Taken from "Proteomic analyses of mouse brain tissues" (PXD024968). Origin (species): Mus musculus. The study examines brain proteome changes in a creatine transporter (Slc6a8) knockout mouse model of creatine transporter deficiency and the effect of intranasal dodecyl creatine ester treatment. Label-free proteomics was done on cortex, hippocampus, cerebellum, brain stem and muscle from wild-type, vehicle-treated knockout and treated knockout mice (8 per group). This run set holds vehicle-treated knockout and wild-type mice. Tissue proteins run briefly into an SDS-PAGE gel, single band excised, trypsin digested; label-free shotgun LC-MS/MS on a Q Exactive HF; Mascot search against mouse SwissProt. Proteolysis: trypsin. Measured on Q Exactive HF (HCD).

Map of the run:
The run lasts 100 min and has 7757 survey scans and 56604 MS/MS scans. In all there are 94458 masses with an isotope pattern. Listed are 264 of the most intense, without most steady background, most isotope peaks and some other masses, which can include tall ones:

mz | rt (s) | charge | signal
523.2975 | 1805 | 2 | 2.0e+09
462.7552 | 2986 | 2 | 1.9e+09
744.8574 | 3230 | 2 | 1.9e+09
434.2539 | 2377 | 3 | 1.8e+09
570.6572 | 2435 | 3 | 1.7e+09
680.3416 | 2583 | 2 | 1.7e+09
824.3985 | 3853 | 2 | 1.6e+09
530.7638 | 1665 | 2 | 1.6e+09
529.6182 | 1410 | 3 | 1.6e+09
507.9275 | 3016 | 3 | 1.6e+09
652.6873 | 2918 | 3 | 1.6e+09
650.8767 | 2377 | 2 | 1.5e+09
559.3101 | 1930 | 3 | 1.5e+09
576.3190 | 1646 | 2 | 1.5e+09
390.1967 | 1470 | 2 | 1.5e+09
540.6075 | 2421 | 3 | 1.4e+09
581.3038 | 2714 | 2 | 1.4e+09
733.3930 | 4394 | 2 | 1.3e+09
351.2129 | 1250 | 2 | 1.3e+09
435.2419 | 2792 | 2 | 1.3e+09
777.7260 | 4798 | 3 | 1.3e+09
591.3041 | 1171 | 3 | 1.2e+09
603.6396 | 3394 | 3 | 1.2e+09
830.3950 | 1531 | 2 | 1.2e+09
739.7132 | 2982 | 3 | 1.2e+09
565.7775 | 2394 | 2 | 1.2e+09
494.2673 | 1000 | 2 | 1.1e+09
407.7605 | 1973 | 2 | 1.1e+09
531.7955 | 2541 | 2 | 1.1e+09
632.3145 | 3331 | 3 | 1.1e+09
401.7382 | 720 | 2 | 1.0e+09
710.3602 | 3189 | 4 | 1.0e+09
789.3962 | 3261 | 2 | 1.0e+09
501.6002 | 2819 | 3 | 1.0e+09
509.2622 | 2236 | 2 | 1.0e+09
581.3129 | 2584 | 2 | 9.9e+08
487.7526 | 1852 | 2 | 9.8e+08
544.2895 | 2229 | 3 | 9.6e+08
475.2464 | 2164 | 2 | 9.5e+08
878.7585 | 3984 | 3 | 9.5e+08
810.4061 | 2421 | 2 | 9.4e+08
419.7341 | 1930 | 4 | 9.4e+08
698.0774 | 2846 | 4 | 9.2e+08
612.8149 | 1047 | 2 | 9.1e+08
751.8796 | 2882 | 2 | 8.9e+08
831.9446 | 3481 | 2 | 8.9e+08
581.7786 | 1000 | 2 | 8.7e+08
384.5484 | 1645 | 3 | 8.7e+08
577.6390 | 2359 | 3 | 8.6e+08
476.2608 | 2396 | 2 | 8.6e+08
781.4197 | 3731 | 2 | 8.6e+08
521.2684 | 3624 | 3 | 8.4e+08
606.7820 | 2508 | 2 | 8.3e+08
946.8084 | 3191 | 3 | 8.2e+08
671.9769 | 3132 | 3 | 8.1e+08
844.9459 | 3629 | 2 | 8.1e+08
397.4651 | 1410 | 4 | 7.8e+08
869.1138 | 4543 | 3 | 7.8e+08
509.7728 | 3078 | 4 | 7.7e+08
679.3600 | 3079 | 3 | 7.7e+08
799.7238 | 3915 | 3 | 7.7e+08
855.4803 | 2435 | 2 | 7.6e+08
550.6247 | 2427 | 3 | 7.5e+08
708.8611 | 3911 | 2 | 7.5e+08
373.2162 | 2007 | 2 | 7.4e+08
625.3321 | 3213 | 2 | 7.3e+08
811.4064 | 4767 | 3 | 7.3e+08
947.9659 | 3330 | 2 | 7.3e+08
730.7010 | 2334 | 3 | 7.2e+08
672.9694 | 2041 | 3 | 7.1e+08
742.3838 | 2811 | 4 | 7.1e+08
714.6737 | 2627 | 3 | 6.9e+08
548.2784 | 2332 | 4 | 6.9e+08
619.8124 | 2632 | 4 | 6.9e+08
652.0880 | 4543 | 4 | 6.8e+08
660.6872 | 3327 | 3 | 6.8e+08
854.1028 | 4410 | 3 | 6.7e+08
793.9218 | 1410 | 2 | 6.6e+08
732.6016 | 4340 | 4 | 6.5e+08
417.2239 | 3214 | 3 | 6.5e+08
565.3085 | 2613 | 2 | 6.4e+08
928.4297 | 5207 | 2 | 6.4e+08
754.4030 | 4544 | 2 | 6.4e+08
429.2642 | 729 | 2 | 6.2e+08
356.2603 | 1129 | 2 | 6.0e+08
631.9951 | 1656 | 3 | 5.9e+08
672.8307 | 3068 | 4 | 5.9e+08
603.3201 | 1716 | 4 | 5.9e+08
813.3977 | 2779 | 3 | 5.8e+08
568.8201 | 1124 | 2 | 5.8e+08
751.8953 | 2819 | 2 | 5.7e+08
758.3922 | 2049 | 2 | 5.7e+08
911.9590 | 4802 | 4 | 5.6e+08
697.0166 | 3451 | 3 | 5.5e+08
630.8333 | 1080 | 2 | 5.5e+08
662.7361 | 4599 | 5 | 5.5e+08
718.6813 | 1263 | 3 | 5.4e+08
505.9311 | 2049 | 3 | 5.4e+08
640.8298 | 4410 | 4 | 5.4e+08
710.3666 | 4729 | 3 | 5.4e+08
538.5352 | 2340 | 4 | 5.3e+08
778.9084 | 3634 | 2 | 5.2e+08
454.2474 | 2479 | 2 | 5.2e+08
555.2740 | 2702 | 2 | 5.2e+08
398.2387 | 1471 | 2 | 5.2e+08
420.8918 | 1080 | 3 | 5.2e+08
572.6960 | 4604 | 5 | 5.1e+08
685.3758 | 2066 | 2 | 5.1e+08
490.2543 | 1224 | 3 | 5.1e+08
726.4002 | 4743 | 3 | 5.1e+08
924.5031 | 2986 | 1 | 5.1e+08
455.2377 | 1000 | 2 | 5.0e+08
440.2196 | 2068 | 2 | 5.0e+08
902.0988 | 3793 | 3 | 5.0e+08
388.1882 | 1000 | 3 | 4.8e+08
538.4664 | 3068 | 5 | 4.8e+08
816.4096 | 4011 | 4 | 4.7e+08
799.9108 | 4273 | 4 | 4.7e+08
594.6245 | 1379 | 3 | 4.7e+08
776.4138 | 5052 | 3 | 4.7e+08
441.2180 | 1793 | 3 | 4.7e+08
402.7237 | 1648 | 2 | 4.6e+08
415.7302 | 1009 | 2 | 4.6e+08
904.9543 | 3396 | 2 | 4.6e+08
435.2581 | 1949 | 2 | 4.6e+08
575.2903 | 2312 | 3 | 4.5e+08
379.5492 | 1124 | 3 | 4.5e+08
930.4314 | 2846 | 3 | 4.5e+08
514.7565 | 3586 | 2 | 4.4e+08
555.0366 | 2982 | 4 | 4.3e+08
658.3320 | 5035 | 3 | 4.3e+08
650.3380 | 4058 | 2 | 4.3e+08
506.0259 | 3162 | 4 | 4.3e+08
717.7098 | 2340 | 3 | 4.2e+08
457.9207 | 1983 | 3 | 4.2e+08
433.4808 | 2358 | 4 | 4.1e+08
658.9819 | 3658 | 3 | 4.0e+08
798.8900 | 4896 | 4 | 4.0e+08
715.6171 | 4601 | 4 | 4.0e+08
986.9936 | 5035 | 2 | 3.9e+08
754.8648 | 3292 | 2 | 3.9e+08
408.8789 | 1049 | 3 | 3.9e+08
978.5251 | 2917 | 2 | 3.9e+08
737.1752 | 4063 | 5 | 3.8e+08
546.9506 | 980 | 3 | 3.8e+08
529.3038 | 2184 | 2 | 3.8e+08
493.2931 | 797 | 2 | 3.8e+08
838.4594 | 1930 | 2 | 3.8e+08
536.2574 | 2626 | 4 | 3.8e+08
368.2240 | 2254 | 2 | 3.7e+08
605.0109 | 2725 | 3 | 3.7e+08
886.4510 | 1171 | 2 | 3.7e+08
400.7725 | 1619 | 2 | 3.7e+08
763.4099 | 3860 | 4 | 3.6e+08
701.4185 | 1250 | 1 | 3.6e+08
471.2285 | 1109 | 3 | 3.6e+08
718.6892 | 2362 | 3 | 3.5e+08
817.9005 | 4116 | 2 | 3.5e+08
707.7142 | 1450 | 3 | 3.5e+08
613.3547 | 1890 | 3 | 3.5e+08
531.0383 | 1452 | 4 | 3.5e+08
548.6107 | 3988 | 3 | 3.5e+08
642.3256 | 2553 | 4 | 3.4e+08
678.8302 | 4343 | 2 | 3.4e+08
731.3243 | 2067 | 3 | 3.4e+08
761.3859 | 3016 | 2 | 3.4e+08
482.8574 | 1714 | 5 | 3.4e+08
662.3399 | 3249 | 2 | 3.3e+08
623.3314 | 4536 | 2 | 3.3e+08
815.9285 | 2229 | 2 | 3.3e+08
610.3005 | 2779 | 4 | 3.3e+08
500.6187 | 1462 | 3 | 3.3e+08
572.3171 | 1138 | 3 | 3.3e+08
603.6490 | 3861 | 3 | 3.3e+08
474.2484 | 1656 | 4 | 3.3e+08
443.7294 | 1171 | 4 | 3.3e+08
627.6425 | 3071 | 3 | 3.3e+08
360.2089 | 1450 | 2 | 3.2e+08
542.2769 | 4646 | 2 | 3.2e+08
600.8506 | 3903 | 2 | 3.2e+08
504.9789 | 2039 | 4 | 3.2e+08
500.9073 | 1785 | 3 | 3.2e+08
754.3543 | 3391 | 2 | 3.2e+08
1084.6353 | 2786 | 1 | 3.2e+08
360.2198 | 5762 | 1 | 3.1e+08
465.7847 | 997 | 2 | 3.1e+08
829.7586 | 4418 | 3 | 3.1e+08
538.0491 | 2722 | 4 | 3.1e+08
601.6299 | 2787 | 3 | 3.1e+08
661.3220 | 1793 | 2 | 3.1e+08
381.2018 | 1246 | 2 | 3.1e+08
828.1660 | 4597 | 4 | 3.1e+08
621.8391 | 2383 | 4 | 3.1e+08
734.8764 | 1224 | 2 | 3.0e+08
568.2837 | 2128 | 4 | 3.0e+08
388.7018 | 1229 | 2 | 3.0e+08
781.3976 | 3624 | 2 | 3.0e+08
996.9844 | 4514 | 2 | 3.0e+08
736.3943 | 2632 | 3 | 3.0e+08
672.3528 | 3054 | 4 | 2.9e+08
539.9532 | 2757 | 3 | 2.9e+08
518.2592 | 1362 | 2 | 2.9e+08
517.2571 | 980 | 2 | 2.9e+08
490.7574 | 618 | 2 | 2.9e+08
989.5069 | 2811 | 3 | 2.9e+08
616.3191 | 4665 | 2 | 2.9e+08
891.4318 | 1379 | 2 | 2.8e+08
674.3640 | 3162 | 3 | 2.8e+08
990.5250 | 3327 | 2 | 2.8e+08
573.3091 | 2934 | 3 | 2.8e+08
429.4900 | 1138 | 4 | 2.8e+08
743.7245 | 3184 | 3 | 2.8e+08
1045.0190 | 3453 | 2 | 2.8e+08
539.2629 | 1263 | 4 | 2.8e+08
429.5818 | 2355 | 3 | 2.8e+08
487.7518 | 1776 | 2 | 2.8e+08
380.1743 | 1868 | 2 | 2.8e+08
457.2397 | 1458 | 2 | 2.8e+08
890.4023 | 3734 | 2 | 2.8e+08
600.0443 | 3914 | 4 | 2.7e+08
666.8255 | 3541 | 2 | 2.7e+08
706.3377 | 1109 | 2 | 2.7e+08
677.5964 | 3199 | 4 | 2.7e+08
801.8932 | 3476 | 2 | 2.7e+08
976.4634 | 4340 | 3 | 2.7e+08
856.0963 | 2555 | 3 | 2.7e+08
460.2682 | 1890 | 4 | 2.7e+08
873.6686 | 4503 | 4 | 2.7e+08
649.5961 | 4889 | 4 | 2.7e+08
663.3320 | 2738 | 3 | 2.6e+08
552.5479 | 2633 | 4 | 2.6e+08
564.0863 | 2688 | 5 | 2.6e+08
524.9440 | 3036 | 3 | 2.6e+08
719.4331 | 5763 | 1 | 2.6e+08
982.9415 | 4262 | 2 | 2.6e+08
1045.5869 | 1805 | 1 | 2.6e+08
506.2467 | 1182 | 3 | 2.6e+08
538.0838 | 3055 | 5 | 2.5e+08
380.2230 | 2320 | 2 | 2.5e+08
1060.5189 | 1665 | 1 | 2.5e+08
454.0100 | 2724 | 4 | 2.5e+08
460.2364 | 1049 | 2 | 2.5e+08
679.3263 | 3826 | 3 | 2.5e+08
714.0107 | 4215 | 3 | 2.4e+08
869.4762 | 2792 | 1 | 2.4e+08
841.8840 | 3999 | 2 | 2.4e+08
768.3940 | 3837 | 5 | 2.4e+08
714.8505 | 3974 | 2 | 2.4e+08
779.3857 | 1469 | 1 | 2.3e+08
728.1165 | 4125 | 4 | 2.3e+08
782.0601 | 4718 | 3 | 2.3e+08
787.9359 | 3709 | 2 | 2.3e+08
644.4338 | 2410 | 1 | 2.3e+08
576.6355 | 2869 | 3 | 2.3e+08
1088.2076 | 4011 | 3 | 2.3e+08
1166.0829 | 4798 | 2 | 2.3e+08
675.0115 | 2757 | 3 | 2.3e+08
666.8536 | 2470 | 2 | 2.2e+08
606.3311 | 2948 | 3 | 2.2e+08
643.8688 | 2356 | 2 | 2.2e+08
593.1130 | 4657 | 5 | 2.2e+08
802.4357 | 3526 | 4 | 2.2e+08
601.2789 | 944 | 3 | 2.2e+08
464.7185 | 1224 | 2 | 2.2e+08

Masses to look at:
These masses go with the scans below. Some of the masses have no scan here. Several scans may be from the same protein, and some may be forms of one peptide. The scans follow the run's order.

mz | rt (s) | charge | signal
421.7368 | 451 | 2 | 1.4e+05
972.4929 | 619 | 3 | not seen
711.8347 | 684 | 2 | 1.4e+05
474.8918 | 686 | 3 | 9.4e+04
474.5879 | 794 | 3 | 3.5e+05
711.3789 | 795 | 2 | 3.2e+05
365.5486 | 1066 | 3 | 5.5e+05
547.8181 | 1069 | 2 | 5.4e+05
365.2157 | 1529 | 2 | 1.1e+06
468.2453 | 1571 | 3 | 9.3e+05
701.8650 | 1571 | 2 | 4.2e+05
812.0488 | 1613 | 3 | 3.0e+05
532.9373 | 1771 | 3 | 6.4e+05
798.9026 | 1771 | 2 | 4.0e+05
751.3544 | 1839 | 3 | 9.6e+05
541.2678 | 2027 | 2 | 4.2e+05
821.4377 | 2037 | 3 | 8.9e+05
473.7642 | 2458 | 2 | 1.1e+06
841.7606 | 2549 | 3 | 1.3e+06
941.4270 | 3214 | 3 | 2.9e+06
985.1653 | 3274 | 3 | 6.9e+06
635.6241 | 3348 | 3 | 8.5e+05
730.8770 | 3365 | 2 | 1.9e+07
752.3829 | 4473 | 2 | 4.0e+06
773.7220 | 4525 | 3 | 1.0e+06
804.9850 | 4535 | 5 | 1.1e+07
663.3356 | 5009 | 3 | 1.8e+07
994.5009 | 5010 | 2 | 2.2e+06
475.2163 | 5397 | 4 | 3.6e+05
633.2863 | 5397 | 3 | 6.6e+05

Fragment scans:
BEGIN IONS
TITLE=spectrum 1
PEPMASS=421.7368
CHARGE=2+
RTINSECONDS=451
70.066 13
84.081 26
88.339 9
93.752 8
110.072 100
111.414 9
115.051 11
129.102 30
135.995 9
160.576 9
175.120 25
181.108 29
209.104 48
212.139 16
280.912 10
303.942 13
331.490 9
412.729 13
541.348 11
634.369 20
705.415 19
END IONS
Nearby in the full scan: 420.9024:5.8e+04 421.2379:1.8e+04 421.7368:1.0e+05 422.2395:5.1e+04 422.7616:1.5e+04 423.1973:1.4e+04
Top candidate: HASLMKR
Probability: 0.95
Fragment matches:
84.081	imm K-NH3
110.072	imm H
175.120	y1
181.108	a2
209.104	b2
412.729	precursor-H2O++
634.369	y5
705.415	y6

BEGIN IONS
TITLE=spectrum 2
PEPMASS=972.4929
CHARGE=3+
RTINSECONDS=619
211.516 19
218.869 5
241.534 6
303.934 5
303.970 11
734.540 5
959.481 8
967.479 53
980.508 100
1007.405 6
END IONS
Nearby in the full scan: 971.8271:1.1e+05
Top candidate: unidentified

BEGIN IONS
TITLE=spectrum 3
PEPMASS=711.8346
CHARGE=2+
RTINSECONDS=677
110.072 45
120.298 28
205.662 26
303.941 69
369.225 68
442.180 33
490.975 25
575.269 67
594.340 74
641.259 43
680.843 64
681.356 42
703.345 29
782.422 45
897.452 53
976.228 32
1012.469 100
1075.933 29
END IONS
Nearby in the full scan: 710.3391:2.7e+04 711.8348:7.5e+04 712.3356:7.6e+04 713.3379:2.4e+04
Top candidate: TATHDDTSPGAPPR
Probability: 0.99
Fragment matches:
110.072	imm H
369.225	y3
575.269	y11++
594.340	y6
641.259	b6
681.356	y7
782.422	y8
897.452	y9
1012.469	y10

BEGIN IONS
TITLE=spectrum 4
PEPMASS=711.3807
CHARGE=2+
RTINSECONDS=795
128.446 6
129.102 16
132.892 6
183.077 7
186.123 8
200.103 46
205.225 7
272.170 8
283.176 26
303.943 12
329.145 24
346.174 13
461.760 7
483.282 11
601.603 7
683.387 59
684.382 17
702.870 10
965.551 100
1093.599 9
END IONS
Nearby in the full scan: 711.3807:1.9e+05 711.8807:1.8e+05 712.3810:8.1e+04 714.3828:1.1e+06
Top candidate: AQEQPGKPSVQPR
Probability: 0.90
Fragment matches:
183.077	b2-NH3
186.123	int GK
200.103	b2
272.170	y2
283.176	int PGK
329.145	b3
483.282	y9++
683.387	y6
702.870	precursor-NH3++
965.551	y9
1093.599	y10

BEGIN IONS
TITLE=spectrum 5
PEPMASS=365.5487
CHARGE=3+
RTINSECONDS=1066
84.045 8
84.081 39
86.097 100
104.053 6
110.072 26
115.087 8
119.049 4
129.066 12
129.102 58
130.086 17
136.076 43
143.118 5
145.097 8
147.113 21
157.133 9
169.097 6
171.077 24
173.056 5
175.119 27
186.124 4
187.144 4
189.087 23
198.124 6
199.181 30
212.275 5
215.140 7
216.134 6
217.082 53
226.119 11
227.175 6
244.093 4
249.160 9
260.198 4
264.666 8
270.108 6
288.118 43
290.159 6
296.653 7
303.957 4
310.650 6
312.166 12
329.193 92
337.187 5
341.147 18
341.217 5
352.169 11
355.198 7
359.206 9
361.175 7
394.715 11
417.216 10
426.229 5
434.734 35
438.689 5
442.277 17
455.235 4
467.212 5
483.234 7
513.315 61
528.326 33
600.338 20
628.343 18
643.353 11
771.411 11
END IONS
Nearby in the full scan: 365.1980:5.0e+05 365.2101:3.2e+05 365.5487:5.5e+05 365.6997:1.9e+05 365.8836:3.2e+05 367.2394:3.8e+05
Top candidate: LLPQDPQKR
Probability: 0.99
Fragment matches:
84.045	imm Q-NH3
84.081	imm K-NH3
86.097	imm L/I
175.119	y1
199.181	a2
227.175	b2
264.666	y4++
290.159	y7+++
341.147	int PQD
434.734	y7++
528.326	y4
643.353	y5
771.411	y6
Looks chimeric with: TDAIPGR, charge 2, m/z 365.20; its peaks: b2 217.082, b3 288.118, y3 329.193, y4 442.277, y5 513.315, y6 628.343

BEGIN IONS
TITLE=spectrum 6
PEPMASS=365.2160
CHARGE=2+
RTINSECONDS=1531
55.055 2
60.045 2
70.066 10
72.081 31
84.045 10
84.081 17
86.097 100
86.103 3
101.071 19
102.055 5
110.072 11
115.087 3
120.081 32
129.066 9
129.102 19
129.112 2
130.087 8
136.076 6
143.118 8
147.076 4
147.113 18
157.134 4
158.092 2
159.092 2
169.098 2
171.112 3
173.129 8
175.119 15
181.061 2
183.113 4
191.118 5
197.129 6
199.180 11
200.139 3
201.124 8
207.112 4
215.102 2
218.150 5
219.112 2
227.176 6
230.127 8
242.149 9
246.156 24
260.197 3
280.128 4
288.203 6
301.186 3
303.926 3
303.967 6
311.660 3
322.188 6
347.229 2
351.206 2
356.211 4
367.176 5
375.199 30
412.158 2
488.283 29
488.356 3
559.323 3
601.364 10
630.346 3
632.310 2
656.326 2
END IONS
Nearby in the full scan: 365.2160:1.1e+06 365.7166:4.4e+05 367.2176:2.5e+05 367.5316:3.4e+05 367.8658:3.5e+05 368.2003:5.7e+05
Top candidate: GALLEAR
Probability: 0.65
Alternatives: something else (0.35)
Fragment matches:
84.045	imm E-H2O
86.097	imm L/I
101.071	a2
102.055	imm E
129.066	b2
158.092	y1-NH3
175.119	y1
199.180	int LL-CO
227.176	int LL
242.149	b3
246.156	y2
301.186	y5++
356.211	precursor-H2O++
375.199	y3
488.283	y4
601.364	y5

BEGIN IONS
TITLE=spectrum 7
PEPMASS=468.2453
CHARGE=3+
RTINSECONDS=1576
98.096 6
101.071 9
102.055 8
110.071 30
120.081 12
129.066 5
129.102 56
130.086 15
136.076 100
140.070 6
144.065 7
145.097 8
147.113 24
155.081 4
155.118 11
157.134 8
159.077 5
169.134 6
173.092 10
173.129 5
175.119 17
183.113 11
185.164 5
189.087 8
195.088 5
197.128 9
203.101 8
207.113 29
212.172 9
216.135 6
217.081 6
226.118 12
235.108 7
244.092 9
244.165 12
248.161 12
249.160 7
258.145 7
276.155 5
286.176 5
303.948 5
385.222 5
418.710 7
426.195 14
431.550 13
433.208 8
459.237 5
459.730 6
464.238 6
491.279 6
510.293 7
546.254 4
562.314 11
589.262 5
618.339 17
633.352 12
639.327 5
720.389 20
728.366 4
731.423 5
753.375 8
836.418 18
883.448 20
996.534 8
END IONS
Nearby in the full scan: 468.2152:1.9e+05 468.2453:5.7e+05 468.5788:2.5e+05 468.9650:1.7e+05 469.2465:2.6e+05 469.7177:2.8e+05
Top candidate: YATALYSAASKEK
Probability: 0.99
Fragment matches:
102.055	imm E
129.102	y1-H2O
130.086	y1-NH3
136.076	imm Y
147.113	y1
207.113	a2
235.108	b2
258.145	y2-H2O
276.155	y2
286.176	int TAL
491.279	y4
562.314	y5
633.352	y6
720.389	y7
883.448	y8
996.534	y9

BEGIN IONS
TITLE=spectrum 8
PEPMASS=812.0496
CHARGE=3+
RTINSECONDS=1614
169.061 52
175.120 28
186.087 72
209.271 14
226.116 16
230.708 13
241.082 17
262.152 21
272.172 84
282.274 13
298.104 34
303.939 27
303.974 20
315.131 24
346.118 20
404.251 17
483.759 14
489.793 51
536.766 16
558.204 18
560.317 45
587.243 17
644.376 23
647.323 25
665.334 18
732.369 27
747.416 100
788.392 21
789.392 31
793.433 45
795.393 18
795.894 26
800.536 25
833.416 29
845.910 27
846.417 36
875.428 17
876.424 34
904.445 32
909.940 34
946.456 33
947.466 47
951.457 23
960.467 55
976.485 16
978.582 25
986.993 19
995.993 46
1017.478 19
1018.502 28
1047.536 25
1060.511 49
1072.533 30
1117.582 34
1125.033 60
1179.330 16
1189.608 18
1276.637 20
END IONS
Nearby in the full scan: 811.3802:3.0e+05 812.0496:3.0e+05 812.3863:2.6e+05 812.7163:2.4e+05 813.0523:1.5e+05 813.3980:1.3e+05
Top candidate: GQEEATQTTMREPAATGDVQGTR
Probability: 0.99
Fragment matches:
169.061	b2-NH3
175.120	y1
186.087	b2
298.104	b3-NH3
315.131	b3
536.766	y11++
560.317	y5
732.369	y7
795.393	y15++
795.894	y15++ M+1
833.416	y8
845.910	y16++
846.417	y16++ M+1
904.445	y9
909.940	y17++
951.457	y18-H2O++
960.467	y18++
986.993	y19-H2O++
995.993	y19++
1060.511	y20++
1072.533	y11
1125.033	y21++

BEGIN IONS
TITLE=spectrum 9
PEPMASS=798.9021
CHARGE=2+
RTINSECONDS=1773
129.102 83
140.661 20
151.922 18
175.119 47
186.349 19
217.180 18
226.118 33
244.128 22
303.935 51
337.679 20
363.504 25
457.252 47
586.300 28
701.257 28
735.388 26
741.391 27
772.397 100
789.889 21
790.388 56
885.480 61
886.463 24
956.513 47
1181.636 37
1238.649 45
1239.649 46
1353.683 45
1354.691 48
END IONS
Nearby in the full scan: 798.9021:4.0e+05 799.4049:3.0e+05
Top candidate: DKDGPQAISVEGPQR
Probability: 0.99
Fragment matches:
175.119	y1
226.118	b2-H2O
244.128	b2
457.252	y4
586.300	y5
741.391	y14++
772.397	y7
789.889	precursor-H2O++
790.388	precursor-NH3++
885.480	y8
956.513	y9
1181.636	y11
1238.649	y12
1239.649	y12 M+1
1353.683	y13
1354.691	y13 M+1

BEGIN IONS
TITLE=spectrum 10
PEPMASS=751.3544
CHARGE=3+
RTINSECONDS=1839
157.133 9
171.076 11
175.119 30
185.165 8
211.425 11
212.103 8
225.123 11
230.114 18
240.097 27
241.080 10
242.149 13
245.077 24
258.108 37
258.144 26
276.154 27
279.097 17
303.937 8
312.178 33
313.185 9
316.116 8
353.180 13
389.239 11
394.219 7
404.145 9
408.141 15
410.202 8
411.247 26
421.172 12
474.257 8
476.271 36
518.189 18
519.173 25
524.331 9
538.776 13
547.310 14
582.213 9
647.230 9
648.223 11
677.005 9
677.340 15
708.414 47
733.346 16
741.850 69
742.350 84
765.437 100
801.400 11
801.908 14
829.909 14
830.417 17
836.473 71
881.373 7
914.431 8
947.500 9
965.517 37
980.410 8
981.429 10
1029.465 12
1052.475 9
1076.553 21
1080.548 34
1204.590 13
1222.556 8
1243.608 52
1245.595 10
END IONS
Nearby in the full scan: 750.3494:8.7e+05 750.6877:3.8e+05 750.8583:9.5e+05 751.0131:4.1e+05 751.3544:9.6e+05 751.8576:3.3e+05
Top candidate: unknown
Some peaks fit a peptide that may have been co-isolated: QEYDEAGPSIVHR, charge 2, m/z 750.86; its peaks: y1 175.119, b2 258.108, y2 312.178, y3 411.247, b3 421.172, y4 524.331, y6 708.414, y7 765.437, y8 836.473, y9 965.517, y10 1080.548, y11 1243.608

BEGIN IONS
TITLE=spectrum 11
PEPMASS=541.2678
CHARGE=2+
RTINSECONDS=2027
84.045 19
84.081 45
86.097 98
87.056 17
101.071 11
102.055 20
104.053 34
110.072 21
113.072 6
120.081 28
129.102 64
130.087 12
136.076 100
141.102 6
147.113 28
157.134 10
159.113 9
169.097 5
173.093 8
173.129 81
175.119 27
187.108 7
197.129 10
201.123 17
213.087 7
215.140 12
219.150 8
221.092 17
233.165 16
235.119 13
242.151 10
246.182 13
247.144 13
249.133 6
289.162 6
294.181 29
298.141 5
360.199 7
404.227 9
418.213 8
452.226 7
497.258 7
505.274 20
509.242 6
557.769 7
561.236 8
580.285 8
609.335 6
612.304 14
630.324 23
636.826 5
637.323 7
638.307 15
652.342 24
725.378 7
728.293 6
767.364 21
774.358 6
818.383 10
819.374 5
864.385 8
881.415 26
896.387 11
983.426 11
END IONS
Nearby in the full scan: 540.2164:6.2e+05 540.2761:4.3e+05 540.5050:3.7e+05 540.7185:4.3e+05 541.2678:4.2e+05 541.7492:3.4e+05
Top candidate: SLNDFTTQR
Probability: 0.99
Fragment matches:
84.045	imm Q-NH3
86.097	imm L/I
87.056	imm N
101.071	imm Q
120.081	imm F
173.129	a2
175.119	y1
201.123	b2
298.141	b3-NH3
404.227	y3
505.274	y4
652.342	y5
767.364	y6
864.385	y7-NH3
881.415	y7
Looks chimeric with: VSEEWYNR, charge 2, m/z 541.75; its peaks: b2 187.108, y2 289.162, y3 452.226, y4 638.307, y6 896.387, y7 983.426

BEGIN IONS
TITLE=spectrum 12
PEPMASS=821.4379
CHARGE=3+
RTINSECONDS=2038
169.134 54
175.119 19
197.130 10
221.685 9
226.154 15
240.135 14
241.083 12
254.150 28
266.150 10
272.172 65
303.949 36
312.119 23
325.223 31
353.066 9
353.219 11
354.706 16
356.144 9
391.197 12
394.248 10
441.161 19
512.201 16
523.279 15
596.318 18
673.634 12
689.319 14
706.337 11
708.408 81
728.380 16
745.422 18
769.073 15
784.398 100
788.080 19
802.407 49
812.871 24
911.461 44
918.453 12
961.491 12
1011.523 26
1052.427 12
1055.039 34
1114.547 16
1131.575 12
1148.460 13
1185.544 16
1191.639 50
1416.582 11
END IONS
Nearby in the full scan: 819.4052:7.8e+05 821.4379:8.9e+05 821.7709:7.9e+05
Top candidate: VGPVSTVGTTDKQPEEKPPLEPR as its M+1 isotope
Probability: 0.90
Fragment matches:
175.119	y1
226.154	a3
254.150	b3
272.172	y2
325.223	a4
353.219	b4
354.706	y6++
356.144	int PEE
596.318	y10++
708.408	y6
769.073	y21+++
788.080	y22+++
1011.523	y18++
1055.039	y19++
1191.639	y10

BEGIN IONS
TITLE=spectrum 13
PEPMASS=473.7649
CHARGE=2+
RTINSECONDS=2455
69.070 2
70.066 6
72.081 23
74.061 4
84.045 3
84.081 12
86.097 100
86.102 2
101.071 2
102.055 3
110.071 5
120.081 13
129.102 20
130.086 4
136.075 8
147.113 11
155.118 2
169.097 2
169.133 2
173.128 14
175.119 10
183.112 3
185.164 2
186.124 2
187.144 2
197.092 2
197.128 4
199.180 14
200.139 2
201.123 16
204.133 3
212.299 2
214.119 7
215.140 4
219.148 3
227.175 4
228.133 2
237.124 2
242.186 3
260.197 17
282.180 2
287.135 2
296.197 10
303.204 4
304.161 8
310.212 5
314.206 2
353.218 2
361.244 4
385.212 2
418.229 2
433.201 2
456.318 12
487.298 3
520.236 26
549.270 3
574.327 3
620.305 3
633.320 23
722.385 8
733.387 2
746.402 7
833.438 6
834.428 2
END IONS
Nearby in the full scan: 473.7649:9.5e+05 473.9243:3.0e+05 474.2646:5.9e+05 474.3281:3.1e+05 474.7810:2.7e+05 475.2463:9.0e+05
Top candidate: LSILSEER
Probability: 0.99
Fragment matches:
84.045	imm E-H2O
86.097	imm L/I
102.055	imm E
173.128	a2
175.119	y1
183.112	b2-H2O
199.180	int IL-CO
201.123	b2
227.175	int IL
287.135	y2-NH3
296.197	b3-H2O
304.161	y2
314.206	b3
433.201	y3
520.236	y4
633.320	y5
746.402	y6
833.438	y7

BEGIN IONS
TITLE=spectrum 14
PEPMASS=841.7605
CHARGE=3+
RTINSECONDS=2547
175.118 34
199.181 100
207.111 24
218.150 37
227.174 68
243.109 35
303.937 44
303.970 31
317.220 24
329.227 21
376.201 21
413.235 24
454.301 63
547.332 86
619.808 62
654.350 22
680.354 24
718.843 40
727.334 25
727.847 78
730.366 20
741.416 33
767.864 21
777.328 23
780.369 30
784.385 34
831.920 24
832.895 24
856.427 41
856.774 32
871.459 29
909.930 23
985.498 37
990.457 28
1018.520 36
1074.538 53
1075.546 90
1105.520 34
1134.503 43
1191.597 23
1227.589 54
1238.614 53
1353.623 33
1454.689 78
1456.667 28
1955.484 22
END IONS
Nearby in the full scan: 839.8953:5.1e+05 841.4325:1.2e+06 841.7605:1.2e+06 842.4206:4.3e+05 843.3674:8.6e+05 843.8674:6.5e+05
Top candidate: unassigned

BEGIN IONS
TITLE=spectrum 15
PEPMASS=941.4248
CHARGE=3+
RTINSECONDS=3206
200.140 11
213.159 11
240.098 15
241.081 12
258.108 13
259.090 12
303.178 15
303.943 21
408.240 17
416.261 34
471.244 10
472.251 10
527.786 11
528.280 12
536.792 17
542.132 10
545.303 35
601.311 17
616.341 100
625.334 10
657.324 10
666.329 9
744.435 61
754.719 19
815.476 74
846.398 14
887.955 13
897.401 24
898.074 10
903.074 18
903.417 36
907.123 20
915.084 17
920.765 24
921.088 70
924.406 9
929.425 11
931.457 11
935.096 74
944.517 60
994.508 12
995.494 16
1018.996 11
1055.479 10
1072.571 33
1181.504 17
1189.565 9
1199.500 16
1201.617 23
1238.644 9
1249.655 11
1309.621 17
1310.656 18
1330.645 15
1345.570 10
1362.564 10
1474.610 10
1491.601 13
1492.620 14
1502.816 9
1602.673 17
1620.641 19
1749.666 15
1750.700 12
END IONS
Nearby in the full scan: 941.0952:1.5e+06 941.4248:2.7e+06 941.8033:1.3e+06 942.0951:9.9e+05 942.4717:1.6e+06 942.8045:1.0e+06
Top candidate: no peptide assigned

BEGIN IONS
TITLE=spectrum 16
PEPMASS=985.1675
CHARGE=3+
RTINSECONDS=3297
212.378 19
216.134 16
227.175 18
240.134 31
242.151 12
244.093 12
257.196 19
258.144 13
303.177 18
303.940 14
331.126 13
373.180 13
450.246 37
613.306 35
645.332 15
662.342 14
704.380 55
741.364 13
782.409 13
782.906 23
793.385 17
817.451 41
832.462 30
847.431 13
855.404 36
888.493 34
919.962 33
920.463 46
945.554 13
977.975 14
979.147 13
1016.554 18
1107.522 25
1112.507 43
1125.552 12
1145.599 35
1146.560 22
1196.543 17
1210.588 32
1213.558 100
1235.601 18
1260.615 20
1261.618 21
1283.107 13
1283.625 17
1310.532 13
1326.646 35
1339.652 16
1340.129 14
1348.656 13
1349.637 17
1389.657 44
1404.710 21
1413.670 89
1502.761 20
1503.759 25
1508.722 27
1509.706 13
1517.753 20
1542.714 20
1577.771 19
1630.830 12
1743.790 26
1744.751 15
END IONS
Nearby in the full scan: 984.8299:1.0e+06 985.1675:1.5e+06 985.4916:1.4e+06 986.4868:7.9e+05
Top candidate: none found

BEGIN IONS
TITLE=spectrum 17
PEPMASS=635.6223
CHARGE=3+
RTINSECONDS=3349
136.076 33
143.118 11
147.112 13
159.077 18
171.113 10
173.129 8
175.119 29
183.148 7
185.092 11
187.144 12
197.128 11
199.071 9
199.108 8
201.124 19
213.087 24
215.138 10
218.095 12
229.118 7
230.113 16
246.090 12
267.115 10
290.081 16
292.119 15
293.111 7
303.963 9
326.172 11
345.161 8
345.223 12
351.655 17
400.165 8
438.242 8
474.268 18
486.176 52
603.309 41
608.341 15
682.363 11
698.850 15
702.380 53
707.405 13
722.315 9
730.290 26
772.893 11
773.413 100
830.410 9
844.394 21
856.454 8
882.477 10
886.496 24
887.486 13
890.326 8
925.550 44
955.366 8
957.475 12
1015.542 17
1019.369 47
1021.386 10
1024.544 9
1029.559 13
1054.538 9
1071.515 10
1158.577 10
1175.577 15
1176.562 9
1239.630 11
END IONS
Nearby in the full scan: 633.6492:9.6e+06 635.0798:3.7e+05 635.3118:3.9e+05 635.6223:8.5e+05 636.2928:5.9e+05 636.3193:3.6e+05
Top candidate: HSM(ox)NPFC(cam)EIAVEEAVR
Probability: 0.90
Fragment matches:
143.118	int AV-CO
171.113	int AV
175.119	y1
201.124	int VE-CO
229.118	int VE
290.081	int C(cam)E
292.119	b5++
345.223	y3
474.268	y4
486.176	b4
603.309	y5
702.380	y6
730.290	b6
773.413	y7
886.496	y8
890.326	b7
955.366	b8-CH4SO
1015.542	y9
1019.369	b8
1175.577	y10

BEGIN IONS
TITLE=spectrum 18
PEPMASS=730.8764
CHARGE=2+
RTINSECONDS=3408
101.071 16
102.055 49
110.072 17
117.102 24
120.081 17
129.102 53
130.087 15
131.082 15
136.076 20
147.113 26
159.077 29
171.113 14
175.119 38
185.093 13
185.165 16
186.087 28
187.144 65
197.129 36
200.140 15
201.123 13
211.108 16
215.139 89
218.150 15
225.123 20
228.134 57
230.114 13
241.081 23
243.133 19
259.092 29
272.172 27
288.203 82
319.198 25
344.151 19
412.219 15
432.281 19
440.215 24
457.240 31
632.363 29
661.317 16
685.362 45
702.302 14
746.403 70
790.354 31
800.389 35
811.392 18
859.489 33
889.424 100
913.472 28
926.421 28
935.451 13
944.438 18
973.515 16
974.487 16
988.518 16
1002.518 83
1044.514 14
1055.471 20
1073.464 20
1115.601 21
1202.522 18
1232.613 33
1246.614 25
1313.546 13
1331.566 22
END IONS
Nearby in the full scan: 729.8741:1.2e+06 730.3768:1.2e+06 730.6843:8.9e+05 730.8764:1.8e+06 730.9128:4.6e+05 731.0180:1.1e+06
Top candidate: TITTMIDGPQDLR
Probability: 0.99
Fragment matches:
101.071	imm Q
175.119	y1
187.144	a2
197.129	b2-H2O
215.139	b2
288.203	y2
457.240	y8++
685.362	y6
800.389	y7
913.472	y8
1044.514	y9
1246.614	y11
Looks chimeric with: ELTERAEDEEEINAELTAK, charge 3, m/z 730.68; its peaks: y1 147.113, y2 218.150, b2 243.133, y3 319.198, y4 432.281, y6 632.363, y7 746.403, y8 859.489, b8 944.438, b10 1202.522, b11 1331.566

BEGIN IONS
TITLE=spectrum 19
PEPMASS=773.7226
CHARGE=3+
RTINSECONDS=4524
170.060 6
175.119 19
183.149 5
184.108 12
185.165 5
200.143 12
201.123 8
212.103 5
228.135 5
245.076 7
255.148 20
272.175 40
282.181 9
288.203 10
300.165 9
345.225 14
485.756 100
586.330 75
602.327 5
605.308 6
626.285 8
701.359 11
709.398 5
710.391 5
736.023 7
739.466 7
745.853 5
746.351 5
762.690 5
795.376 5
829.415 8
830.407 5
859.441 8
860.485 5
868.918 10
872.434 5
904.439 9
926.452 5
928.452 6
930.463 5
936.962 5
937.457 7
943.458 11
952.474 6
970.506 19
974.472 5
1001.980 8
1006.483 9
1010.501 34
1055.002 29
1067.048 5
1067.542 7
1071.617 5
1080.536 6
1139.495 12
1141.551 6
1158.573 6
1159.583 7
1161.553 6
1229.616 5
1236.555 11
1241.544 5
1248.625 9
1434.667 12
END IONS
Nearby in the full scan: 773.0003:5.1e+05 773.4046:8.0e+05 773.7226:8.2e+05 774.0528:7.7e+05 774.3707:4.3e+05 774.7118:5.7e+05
Top candidate: WLFETRPLDAFNQDPSQVR
Probability: 0.99
Fragment matches:
175.119	y1
272.175	a2
300.165	b2
586.330	y5
701.359	y6
829.415	y7
872.434	y15++
928.452	y16-NH3++
936.962	y16++
937.457	y16++ M+1
943.458	y8
1001.980	y17-NH3++
1010.501	y17++
1067.048	y18++
1067.542	y18++ M+1
1141.551	b9-NH3
1158.573	b9
1159.583	b9 M+1
1161.553	y10
1229.616	b10

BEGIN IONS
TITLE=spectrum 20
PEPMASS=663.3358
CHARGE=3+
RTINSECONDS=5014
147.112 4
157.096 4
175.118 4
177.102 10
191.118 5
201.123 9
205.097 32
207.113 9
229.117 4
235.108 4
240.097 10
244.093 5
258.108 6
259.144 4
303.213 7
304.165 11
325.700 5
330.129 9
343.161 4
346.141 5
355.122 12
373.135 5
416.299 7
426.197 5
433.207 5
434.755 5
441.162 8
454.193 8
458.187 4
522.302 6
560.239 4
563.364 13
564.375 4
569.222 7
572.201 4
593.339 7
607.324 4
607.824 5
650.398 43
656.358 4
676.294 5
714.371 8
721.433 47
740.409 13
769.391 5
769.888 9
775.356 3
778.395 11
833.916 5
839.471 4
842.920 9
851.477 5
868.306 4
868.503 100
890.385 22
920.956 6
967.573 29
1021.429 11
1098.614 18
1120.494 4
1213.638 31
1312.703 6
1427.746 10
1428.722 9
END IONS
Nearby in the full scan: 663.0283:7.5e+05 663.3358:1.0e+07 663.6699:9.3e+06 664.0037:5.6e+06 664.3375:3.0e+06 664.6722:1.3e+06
Top candidate: FGVEQDVDMVFASFIRK
Probability: 0.99
Fragment matches:
147.112	y1
157.096	int GV
177.102	a2
201.123	int VE-CO
205.097	b2
207.113	int SF-CO
229.117	int VE
235.108	int SF
240.097	int EQ-H2O
244.093	int QD
258.108	int EQ
303.213	y2
304.165	b3
325.700	y5++
330.129	int DVD
343.161	int QDV
346.141	int VDM
355.122	int EQD-H2O
373.135	int EQD
416.299	y3
433.207	b4
434.755	y7++
458.187	int QDVD
563.364	y4
607.324	y10++
607.824	y10++ M+1
650.398	y5
676.294	b6
714.371	y12++
721.433	y6
769.391	y13-H2O++
769.888	y13-NH3++
775.356	b7
778.395	y13++
833.916	y14-H2O++
842.920	y14++
851.477	y7-NH3
868.503	y7
890.385	b8
920.956	y16++
967.573	y8
1021.429	b9
1098.614	y9
1120.494	b10
1213.638	y10
1312.703	y11
1427.746	y12

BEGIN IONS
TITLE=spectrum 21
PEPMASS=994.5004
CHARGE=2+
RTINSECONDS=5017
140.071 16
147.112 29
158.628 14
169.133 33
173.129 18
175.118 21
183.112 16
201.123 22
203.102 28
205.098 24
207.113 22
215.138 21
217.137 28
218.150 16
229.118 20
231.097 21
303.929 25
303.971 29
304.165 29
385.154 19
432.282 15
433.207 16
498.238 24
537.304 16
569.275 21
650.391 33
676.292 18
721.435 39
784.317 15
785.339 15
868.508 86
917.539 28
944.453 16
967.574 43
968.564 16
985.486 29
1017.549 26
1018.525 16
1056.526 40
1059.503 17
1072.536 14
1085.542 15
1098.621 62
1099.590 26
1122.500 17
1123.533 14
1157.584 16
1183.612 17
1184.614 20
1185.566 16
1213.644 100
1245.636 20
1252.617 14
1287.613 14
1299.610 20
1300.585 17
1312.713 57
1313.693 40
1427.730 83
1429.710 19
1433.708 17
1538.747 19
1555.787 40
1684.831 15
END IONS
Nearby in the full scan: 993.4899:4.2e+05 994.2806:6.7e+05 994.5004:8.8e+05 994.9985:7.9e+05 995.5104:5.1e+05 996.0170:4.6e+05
The same neutral mass as scan 20, in a different charge state and at about the same time. Recurring here: scan 20's y5, y6, y7, y8, y9, y10, y11 and y12.
Top candidate: FGVEQDVDMVFASFIRK
Probability: 0.99
Fragment matches:
147.112	y1
201.123	int VE-CO
205.098	b2
229.118	int VE
304.165	b3
433.207	b4
650.391	y5
676.292	b6
721.435	y6
868.508	y7
967.574	y8
985.486	precursor-H2O++
1098.621	y9
1213.644	y10
1312.713	y11
1427.730	y12
1538.747	y13-NH3
1555.787	y13
1684.831	y14

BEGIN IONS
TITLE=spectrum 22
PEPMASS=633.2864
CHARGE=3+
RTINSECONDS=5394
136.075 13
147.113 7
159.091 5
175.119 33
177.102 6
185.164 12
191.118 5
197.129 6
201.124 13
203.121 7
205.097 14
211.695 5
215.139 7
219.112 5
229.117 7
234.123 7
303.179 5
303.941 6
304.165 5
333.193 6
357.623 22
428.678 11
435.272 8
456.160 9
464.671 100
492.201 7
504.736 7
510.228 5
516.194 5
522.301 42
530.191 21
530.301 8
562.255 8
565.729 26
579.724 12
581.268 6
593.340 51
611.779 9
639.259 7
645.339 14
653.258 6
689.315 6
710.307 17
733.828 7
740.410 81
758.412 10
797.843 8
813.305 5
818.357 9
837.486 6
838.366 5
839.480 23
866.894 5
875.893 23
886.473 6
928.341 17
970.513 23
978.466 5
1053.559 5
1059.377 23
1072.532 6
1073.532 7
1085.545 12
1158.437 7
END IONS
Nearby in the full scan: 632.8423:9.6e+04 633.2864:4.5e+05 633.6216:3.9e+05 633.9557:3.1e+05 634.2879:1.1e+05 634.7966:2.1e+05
Compared with scan 20, the neutral mass is about 90.15 Da lighter. Shared peaks include scan 20's b2 and b3. Shifted by that mass, divided by the ion's charge: scan 20's y14++ to 797.843 (y13++ here), y16++ to 875.893 (y15++ here).
Top candidate: FGVEQDVDMVFASFIR plus a calcium ion in place of two protons (+37.947 Da), site not determined
Probability: 0.90
Fragment matches:
175.119	y1
177.102	a2
191.118	int FA-CO
201.124	int VE-CO
205.097	b2
219.112	int FA
229.117	int VE
304.165	b3
435.272	y3
522.301	y4
593.340	y5
740.410	y6
797.843	y13++
813.305	b7
839.480	y7
866.894	y15-H2O++
875.893	y15++
928.341	b8
970.513	y8
1059.377	b9
1085.545	y9
1158.437	b10

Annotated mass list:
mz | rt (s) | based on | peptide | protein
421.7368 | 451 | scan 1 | HASLMKR | Sptan1
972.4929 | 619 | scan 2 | unassigned | -
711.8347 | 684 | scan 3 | TATHDDTSPGAPPR | Tnxb
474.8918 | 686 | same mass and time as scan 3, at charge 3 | TATHDDTSPGAPPR | Tnxb
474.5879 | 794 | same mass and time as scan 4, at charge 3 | AQEQPGKPSVQPR | Tnxb
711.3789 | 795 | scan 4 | AQEQPGKPSVQPR | Tnxb
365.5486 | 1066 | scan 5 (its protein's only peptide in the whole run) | LLPQDPQKR | Gstz1 (rests on one peptide)
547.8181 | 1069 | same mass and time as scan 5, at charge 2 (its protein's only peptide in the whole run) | LLPQDPQKR | Gstz1 (rests on one peptide)
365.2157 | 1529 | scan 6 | GALLEAR (uncertain) | -
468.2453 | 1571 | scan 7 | YATALYSAASKEK | Atp5po
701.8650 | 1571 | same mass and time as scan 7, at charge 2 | YATALYSAASKEK | Atp5po
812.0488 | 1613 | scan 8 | GQEEATQTTMREPAATGDVQGTR | Xirp1
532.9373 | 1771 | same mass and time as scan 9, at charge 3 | DKDGPQAISVEGPQR | Tnxb
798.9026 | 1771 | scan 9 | DKDGPQAISVEGPQR | Tnxb
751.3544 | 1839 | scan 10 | unassigned | -
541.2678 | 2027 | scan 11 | SLNDFTTQR | Myh6
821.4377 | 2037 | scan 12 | VGPVSTVGTTDKQPEEKPPLEPR as its M+1 isotope | Tnxb
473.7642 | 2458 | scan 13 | LSILSEER | Sptan1
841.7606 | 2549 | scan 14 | unassigned | -
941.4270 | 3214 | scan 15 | unassigned | -
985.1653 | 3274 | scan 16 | unassigned | -
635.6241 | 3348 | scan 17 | HSM(ox)NPFC(cam)EIAVEEAVR | Etfb
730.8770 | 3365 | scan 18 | TITTMIDGPQDLR | Tnxb
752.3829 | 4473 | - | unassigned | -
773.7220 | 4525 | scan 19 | WLFETRPLDAFNQDPSQVR | Xirp1
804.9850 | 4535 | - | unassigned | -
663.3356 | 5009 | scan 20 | FGVEQDVDMVFASFIRK | Pkm
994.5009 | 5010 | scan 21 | FGVEQDVDMVFASFIRK | Pkm
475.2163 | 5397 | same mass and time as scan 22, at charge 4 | FGVEQDVDMVFASFIR, carrying a calcium ion in place of two protons (+37.947 Da) at an undetermined site | Pkm
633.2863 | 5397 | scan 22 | FGVEQDVDMVFASFIR with a calcium ion in place of two protons (+37.947 Da) (unlocalised) | Pkm

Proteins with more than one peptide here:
- Scans 1 and 13: 2 peptides of Spectrin alpha chain, non-erythrocytic 1 (Sptan1, P16546). These scans cover residues 442-449 and 2058-2064 of its 2472 residues.
- Scans 3, 4, 9, 12 and 18: 5 peptides of Tenascin XB (Tnxb, A0A5F8MPH8). These scans cover residues 822-834, 1281-1293, 1327-1341, 1780-1802 and 1986-1999 of its 4356 residues.
- Scans 8 and 19: 2 peptides of Xin actin-binding repeat-containing protein 1 (Xirp1, O70373). These scans cover residues 170-192 and 271-289 of its 1129 residues.
- Scans 20, 21 and 22: 2 peptides of Pyruvate kinase PKM (Pkm, P52480). These scans cover residues 231-247 of its 531 residues.